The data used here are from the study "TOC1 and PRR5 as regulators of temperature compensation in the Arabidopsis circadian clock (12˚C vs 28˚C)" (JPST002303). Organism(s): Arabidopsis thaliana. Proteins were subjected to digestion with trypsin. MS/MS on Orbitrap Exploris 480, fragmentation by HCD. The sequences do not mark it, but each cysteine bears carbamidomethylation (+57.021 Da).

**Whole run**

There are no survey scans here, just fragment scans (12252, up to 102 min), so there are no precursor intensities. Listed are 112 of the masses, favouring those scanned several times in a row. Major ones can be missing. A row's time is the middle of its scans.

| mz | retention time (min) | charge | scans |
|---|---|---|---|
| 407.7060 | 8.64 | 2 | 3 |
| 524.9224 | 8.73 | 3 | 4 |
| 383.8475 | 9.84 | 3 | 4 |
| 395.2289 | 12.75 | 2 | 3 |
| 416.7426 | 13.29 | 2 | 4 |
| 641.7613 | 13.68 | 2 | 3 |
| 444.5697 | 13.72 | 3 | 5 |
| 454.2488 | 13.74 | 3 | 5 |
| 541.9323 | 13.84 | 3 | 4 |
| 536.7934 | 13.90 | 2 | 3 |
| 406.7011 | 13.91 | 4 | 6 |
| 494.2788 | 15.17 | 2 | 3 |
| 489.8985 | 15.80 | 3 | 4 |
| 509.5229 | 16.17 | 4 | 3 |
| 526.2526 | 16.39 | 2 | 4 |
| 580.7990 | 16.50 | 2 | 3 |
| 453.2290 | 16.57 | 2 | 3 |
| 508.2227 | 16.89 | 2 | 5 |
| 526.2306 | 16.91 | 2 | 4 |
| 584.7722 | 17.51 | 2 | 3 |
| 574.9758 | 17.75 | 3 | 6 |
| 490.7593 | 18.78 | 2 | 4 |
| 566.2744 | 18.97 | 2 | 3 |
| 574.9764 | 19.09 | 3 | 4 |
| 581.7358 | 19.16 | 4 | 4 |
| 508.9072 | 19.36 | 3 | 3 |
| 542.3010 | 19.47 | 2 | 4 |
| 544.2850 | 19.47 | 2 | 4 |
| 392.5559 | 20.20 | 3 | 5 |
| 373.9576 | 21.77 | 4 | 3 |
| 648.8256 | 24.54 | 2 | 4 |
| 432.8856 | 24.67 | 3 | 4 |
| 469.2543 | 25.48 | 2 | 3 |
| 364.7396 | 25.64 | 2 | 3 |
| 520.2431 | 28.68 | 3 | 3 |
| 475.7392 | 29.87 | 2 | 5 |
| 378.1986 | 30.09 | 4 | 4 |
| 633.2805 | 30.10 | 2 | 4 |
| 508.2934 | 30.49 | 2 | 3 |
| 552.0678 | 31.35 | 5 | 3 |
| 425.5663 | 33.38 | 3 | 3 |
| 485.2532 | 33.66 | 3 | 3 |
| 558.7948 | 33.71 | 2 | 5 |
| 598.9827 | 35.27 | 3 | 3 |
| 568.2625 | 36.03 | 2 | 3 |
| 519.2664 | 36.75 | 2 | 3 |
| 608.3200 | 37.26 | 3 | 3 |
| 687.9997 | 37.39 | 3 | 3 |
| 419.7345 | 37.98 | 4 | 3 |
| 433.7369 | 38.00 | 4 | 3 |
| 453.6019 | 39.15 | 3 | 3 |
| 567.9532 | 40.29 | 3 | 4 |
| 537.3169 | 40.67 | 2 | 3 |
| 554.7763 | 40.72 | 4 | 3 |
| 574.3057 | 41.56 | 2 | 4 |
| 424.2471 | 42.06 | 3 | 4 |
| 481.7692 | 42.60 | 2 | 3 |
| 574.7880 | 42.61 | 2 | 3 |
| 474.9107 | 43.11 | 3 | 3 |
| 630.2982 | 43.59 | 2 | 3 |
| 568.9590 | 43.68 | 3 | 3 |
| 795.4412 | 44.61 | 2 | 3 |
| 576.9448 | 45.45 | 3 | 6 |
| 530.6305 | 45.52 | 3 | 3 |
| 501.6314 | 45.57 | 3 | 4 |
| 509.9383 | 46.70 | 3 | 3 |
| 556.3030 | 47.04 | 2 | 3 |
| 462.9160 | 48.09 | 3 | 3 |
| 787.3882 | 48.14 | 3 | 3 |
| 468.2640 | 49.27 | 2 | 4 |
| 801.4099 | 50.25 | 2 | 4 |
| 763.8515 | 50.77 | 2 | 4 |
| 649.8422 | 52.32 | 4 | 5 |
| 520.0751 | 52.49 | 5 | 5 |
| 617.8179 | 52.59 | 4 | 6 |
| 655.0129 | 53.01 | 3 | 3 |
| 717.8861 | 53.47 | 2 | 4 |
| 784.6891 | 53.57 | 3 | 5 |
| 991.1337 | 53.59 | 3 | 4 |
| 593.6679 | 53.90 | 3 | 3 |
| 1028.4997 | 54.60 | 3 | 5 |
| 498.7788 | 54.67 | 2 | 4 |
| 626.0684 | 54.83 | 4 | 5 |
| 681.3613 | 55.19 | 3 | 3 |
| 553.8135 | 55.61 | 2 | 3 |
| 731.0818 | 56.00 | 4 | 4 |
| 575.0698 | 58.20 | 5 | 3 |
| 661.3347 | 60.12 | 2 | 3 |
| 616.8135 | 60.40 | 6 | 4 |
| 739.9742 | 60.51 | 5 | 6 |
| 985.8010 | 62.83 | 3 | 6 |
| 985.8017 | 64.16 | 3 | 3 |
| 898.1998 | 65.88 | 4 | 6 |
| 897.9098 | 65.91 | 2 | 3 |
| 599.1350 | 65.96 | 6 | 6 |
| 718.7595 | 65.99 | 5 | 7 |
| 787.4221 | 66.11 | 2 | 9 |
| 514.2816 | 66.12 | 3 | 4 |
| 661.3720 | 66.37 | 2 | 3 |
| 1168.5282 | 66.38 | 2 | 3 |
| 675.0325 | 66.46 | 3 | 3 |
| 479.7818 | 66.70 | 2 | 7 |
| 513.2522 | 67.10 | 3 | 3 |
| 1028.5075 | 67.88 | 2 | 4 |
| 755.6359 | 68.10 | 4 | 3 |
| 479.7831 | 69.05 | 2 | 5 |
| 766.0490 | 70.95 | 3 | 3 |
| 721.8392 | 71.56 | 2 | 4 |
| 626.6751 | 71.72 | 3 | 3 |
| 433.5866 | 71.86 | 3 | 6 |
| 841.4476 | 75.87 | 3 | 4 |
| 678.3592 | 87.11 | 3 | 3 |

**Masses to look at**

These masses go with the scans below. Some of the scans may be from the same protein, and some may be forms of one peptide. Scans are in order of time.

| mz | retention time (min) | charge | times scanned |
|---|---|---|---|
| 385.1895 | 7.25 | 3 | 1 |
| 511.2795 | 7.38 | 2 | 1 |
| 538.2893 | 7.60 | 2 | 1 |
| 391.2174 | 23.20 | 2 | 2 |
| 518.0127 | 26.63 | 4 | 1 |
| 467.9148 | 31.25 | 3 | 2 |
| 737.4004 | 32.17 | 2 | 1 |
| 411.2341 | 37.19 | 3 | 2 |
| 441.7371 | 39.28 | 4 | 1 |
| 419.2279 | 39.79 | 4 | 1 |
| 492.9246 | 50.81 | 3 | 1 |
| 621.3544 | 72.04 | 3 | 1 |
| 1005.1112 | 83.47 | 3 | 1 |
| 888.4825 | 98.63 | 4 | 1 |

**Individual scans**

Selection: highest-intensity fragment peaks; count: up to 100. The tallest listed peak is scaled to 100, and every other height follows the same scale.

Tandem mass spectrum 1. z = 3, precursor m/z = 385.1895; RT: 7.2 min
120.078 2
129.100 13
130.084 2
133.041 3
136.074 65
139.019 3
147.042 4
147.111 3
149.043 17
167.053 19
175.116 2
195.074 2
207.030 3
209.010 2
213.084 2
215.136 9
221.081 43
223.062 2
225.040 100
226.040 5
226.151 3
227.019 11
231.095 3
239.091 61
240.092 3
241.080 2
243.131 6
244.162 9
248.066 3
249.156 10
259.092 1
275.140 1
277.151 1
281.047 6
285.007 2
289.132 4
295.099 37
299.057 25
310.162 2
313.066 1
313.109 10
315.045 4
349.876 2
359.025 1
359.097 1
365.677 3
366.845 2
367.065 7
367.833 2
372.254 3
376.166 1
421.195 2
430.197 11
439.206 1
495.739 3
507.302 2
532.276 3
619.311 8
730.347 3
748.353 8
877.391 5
Sequence: YLEESCKPK
Estimated confidence: 0.99
From: Cytochrome b-c1 complex subunit 6-1, mitochondrial (QCR6-1, Q0WWE3)
Fragment ions: y1-H2O 129.100, y1-NH3 130.084, Imm-C(cam) 133.041, Imm-Y 136.074, y1 147.111, y2-H2O 226.151, y2 244.162, a2 249.156, b2 277.151, y5^2+ 310.162, y6-H2O^2+ 365.677, y3 372.254, y7-H2O^2+ 430.197, y7^2+ 439.206, y8^2+ 495.739, y4 532.276, y5 619.311, y6-H2O 730.347, y6 748.353, y7 877.391

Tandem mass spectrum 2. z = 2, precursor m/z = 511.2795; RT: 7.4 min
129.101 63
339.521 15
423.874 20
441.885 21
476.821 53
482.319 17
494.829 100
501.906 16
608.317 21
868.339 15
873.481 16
Sequence: KSPTYGGRR
Estimated confidence: 0.60
From: Serine/arginine-rich splicing factor RSZ22A (RSZ22A, Q9SJA6), if the peptide is right
Fragment ions: y5 608.317

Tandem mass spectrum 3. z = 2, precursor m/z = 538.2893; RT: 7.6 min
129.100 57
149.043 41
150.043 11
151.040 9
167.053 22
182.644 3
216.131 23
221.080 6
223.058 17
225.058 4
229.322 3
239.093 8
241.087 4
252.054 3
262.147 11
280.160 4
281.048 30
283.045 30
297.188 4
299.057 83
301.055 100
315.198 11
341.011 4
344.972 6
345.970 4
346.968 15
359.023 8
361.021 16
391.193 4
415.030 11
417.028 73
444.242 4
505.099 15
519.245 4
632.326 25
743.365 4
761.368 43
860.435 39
Sequence: SKVEGAIESR
Estimated confidence: 0.99
From: Metacaspase-4 (AMC4, O64517)
Fragment ions: b2 216.131, y2 262.147, b3-H2O 297.188, b3 315.198, b4 444.242, y6 632.326, y7 761.368, y8 860.435

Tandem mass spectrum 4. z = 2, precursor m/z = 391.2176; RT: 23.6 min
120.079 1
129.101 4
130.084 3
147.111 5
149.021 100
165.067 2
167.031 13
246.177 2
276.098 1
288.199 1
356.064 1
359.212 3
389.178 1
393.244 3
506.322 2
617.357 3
Sequence: M(+15.99)GIAFVK
Estimated confidence: 0.90
From: Jacalin-related lectin 16 (JAL16, O80735) (or a close relative)
Fragment ions: Imm-F 120.079, y1-H2O 129.101, y1-NH3 130.084, y1 147.111, y2 246.177, b4 389.178, y3 393.244, y6-NH3 617.357

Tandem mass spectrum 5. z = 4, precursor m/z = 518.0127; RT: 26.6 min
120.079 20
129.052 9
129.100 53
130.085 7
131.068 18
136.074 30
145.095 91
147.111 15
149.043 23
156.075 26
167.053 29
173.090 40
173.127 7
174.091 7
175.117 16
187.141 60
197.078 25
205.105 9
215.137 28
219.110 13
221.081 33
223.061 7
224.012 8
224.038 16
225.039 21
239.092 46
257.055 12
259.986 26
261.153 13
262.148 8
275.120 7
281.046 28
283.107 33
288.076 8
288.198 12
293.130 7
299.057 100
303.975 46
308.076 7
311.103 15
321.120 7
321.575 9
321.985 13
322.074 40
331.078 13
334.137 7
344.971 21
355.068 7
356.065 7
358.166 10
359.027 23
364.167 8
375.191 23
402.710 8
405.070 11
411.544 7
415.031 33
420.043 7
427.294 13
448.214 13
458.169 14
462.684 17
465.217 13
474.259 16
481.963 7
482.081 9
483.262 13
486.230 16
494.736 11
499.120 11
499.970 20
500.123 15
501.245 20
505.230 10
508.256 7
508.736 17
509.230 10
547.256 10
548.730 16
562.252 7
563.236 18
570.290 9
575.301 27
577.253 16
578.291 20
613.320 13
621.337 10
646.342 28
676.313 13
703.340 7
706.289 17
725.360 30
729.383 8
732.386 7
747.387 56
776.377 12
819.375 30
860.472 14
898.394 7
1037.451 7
Sequence: TADGDEGGKHQLITATVNGGK
Estimated confidence: 0.90
From: Oxygen-evolving enhancer protein 2-1, chloroplastic (PSBP1, Q42029) (or a close relative)
Fragment ions: y1-H2O 129.100, y1-NH3 130.085, a2 145.095, y1 147.111, b2 173.090, b2 M+1 174.091, y3 261.153, y4-NH3 358.166, y4 375.191, y5 474.259, b11^2+ 548.730, y6 575.301, y7 646.342, b14-H2O^2+ 703.340, y8-H2O 729.383, y15-NH3^2+ 732.386, y8 747.387, y9 860.472

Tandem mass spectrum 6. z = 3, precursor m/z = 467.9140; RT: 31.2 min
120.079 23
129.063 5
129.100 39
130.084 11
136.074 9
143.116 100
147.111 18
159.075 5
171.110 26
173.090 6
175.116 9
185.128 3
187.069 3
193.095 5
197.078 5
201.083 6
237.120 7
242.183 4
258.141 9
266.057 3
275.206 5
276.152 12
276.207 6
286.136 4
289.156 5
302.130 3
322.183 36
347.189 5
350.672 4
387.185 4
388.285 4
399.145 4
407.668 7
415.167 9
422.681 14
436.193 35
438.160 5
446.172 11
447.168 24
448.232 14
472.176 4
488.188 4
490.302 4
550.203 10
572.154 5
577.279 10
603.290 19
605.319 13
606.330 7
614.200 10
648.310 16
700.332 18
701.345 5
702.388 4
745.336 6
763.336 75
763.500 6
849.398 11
Sequence: KTFIDPPPTEEK
Estimated confidence: 0.99
From: Cytochrome b-c1 complex subunit 10, mitochondrial (UCRY, Q94K78)
Fragment ions: Imm-F 120.079, y1-H2O 129.100, y1-NH3 130.084, y1 147.111, y2-H2O 258.141, y2 276.152, y6^2+ 350.672, y3-H2O 387.185, b4 490.302, y5 603.290, b5 605.319, y6 700.332, b6 702.388

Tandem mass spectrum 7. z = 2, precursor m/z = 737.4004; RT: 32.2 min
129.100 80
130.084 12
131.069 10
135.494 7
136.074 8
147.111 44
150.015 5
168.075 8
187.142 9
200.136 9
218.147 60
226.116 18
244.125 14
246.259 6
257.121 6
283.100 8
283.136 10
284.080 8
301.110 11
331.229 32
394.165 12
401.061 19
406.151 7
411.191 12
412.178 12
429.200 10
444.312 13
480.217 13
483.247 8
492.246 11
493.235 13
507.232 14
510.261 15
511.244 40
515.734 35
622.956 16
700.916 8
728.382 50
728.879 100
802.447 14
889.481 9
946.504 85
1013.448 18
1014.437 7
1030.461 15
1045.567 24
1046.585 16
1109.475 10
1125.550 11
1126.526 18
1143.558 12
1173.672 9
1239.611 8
Sequence: QGDKVGSSEAALLAK
Estimated confidence: 0.99
From: Large ribosomal subunit protein uL10y (RPP0B, Q42112) (or a close relative)
Fragment ions: y1-H2O 129.100, y1-NH3 130.084, y1 147.111, b2-H2O 168.075, y2-H2O 200.136, y2 218.147, int. DK 244.125, b3-H2O 283.100, b3-NH3 284.080, b3 301.110, y3 331.229, b4-H2O 411.191, b4-NH3 412.178, b4 429.200, y4 444.312, b10^2+ 480.217, b11-NH3^2+ 507.232, b5-H2O 510.261, b5-NH3 511.244, b11^2+ 515.734, p-H2O^2+ 728.382, p-NH3^2+ 728.879, y8 802.447, y9 889.481, y10 946.504, b11-NH3 1013.448, b11 1030.461, y11 1045.567, b12-H2O 1125.550, b12-NH3 1126.526, b12 1143.558, y12 1173.672, b13-NH3 1239.611

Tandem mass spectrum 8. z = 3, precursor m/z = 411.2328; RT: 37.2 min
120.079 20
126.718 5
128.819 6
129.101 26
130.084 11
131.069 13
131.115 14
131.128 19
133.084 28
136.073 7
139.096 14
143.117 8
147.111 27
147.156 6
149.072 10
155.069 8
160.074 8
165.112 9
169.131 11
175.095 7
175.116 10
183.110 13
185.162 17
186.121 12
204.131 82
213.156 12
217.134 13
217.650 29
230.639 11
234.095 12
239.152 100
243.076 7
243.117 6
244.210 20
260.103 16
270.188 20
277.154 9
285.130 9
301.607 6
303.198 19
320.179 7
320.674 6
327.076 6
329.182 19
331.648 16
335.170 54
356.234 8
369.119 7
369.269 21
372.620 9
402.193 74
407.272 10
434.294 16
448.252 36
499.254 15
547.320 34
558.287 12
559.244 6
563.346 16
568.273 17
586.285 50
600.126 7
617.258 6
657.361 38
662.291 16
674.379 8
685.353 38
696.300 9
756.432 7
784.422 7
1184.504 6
Sequence: GLRGDSVVLMGK
Estimated confidence: 0.99
From: Large ribosomal subunit protein uL10y (RPP0B, Q42112) (or a close relative)
Fragment ions: y1-H2O 129.101, y1-NH3 130.084, a2 143.117, y1 147.111, y2-H2O 186.121, y2 204.131, b6-NH3^2+ 285.130, y3 335.170, y4 448.252, b5 499.254, y5 547.320, a6 558.287, b6-H2O 568.273, b6 586.285, a7 657.361, b7 685.353, b8 784.422

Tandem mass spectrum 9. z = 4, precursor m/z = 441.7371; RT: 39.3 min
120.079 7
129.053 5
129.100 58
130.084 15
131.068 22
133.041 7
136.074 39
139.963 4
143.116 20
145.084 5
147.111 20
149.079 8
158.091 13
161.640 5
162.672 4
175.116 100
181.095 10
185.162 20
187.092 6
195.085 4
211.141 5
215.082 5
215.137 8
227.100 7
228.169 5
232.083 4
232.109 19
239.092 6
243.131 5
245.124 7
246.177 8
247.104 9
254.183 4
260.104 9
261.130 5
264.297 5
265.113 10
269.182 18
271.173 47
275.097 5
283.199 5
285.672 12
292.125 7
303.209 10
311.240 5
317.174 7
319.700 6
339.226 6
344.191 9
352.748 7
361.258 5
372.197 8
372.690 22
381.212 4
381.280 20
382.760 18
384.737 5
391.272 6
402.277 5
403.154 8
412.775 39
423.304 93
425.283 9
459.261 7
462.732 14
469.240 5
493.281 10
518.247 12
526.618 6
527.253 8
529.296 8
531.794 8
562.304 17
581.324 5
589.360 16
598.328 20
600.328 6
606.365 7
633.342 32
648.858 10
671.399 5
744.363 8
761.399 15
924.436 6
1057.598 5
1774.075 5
Sequence: CVKPLLEYQACVKR
Estimated confidence: 0.99
From: Cytochrome b-c1 complex subunit 6-1, mitochondrial (QCR6-1, Q0WWE3) (or a close relative)
Fragment ions: a1 133.041, Imm-Y 136.074, y1-NH3 158.091, y1 175.116, a2 232.109, b4^2+ 243.131, b2 260.104, y2 303.209, y5^2+ 317.174, y6-NH3^2+ 372.690, y3 402.277, y7^2+ 462.732, y8-H2O^2+ 518.247, y8^2+ 527.253, y4 562.304, b5 598.328, y5 633.342, y6-NH3 744.363, y6 761.399

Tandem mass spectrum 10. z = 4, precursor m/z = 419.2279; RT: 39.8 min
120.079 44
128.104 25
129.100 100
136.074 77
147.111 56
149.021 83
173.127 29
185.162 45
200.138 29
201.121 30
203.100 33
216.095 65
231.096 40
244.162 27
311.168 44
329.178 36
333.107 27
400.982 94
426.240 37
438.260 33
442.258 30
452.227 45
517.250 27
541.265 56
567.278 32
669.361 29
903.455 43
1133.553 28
Sequence: LSQLVTEAYKDAHAK
Estimated confidence: 0.99
From: Nucleoid-associated protein At2g24020, chloroplastic (STIC2, O82230)
Fragment ions: y1-H2O 129.100, Imm-Y 136.074, y1 147.111, a2 173.127, y2-H2O 200.138, b2 201.121, int. TE-CO 203.100, int. SQ 216.095, int. TE 231.096, b3-H2O 311.168, b3 329.178, y4 426.240, b4 442.258, y8^2+ 452.227, y5 541.265, y10^2+ 567.278, y6 669.361, y8 903.455, y10 1133.553

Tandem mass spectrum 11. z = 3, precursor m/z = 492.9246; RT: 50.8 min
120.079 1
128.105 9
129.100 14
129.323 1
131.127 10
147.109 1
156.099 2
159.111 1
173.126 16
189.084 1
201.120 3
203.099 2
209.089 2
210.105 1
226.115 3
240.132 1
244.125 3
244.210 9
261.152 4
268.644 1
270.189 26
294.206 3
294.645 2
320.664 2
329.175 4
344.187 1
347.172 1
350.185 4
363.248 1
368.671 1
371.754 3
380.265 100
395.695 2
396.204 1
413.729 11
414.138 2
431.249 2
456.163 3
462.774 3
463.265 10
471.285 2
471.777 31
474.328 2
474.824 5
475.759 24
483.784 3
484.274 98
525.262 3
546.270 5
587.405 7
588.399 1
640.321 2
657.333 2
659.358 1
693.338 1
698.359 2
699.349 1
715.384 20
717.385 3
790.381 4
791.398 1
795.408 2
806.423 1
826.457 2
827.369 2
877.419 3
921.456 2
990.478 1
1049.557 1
Sequence: DKSGVLSPFHFSR
Estimated confidence: 0.90
From: Probable cinnamyl alcohol dehydrogenase 9 (CAD9, P42734)
Fragment ions: Imm-F 120.079, b2-H2O 226.115, b2 244.125, y5^2+ 347.172, y6^2+ 395.695, y4 546.270, y5 693.338, y7 877.419

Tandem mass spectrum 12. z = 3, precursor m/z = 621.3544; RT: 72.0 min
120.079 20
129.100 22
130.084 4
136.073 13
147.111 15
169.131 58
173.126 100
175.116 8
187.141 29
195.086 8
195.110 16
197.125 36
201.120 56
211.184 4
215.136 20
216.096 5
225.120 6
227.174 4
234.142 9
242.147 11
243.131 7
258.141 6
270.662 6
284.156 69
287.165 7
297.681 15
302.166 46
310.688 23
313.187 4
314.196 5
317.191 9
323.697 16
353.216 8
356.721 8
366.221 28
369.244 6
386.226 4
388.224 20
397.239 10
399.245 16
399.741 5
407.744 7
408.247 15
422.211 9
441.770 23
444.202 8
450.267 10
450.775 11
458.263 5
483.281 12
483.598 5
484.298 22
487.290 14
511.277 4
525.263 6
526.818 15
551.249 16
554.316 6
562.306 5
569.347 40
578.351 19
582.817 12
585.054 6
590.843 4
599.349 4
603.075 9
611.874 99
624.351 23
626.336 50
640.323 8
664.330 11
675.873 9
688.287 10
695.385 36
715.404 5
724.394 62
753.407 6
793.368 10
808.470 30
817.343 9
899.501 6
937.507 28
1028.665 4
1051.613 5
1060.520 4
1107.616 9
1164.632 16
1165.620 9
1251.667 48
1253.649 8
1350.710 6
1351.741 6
Sequence: TVTLPVSGGLEIAHVAAAR
Estimated confidence: 0.99
From: Ankyrin repeat/KH domain protein (DUF1442) (AXX17_At1g56140, A0A178WHI2)
Fragment ions: int. PV-CO 169.131, a2 173.126, y1 175.116, int. TL-CO 187.141, int. PV 197.125, b2 201.120, int. TL 215.136, int. LE-H2O 225.120, int. VAA 242.147, int. LE 243.131, b3-H2O 284.156, b3 302.166, y3 317.191, y4 388.224, b4-H2O 397.239, y5 487.290, int. PVSGGL 511.277, y11^2+ 554.316, y12^2+ 582.817, y6 624.351, y13^2+ 626.336, y14^2+ 675.873, y7 695.385, y15-H2O^2+ 715.404, y15^2+ 724.394, y8 808.470, y9 937.507, y11 1107.616, y12 1164.632, y13 1251.667, y14 1350.710

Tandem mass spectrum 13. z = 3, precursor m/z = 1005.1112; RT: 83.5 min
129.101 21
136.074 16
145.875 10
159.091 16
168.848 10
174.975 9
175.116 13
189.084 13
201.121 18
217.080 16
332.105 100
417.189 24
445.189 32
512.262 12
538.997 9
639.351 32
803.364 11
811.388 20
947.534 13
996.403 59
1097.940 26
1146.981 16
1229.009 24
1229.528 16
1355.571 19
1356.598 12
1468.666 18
Sequence: TDDILYVSDPCEHLDQGEDGDLGFFR
Estimated confidence: 0.90
From: EID1-like F-box protein 2 (EDL2, Q9FLZ8)
Fragment ions: Imm-Y 136.074, y1 175.116, a2 189.084, b2 217.080, b3 332.105, b4 445.189, y5 639.351, y14^2+ 803.364, y7 811.388, y17^2+ 996.403, y20^2+ 1146.981, y12 1355.571, y13 1468.666

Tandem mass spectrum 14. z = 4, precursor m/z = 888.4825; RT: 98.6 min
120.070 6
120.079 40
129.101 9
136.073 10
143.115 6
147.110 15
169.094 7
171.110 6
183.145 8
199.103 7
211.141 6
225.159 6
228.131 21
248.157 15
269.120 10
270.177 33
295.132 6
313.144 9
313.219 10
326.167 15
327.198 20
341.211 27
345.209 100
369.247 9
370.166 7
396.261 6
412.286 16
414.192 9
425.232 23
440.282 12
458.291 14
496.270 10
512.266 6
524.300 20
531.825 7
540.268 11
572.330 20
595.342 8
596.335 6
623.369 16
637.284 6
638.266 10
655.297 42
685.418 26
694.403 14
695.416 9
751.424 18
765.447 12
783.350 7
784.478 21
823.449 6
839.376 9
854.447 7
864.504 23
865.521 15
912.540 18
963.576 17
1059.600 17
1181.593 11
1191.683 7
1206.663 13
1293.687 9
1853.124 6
Sequence: VGLVAPIDVVVQPGNTGLDPSQTSFFQVLNIPTK
Estimated confidence: 0.90
From: Large ribosomal subunit protein uL10y (RPP0B, Q42112) (or a close relative)
Fragment ions: Imm-F 120.079, a2 129.101, int. GL-CO 143.115, y1 147.110, int. AP 169.094, int. GL 171.110, int. PI-CO 183.145, int. PT 199.103, int. PI 211.141, int. VQ 228.131, y2 248.157, int. PGN 269.120, b3 270.177, int. PSQ 313.144, int. PID 326.167, y3-H2O 327.198, int. QVL 341.211, y3 345.209, b4 369.247, int. PGNT 370.166, a5 412.286, int. PSQT 414.192, int. PIDV 425.232, b5 440.282, y4 458.291, int. PIDVV 524.300, int. PGNTGL 540.268, y5 572.330, int. PIDVVV 623.369, y6 685.418, b8 765.447, y7 784.478, b9 864.504, y8 912.540, b10 963.576, y9 1059.600, y10 1206.663, y11 1293.687

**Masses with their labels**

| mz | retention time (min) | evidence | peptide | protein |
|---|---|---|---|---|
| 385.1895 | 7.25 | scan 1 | YLEESCKPK | QCR6-1 |
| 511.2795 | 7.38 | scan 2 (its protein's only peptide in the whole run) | KSPTYGGRR (uncertain) | RSZ22A, if the peptide is right (rests on one peptide) |
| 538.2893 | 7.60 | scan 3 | SKVEGAIESR | AMC4 |
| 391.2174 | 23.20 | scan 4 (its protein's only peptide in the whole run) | M(+15.99)GIAFVK | JAL16 (or a close relative) (rests on one peptide) |
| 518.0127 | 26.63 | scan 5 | TADGDEGGKHQLITATVNGGK | PSBP1 (or a close relative) |
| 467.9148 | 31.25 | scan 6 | KTFIDPPPTEEK | UCRY |
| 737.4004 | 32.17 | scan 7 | QGDKVGSSEAALLAK | RPP0B (or a close relative) |
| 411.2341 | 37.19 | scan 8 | GLRGDSVVLMGK | RPP0B (or a close relative) |
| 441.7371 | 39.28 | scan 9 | CVKPLLEYQACVKR | QCR6-1 (or a close relative) |
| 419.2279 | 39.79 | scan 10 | LSQLVTEAYKDAHAK | STIC2 |
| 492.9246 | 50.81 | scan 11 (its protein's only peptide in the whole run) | DKSGVLSPFHFSR | CAD9 (rests on one peptide) |
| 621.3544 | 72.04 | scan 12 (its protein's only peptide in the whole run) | TVTLPVSGGLEIAHVAAAR | Ankyrin repeat/KH domain protein (DUF1442) (A0A178WHI2) (rests on one peptide) |
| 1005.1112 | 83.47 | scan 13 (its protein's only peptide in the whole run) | TDDILYVSDPCEHLDQGEDGDLGFFR | EDL2 (rests on one peptide) |
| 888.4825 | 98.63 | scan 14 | VGLVAPIDVVVQPGNTGLDPSQTSFFQVLNIPTK | RPP0B (or a close relative) |

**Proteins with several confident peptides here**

- Scans 1 and 9: 2 peptides of Cytochrome b-c1 complex subunit 6-1, mitochondrial (QCR6-1, Q0WWE3). These scans cover residues 12-34 of its 69 residues. 1 of the peptides could also come from a close relative.
- Scans 7, 8 and 14: 3 peptides of Large ribosomal subunit protein uL10y (RPP0B, Q42112). These scans cover residues 46-57, 115-148 and 165-179 of its 320 residues. Each could also come from a close relative.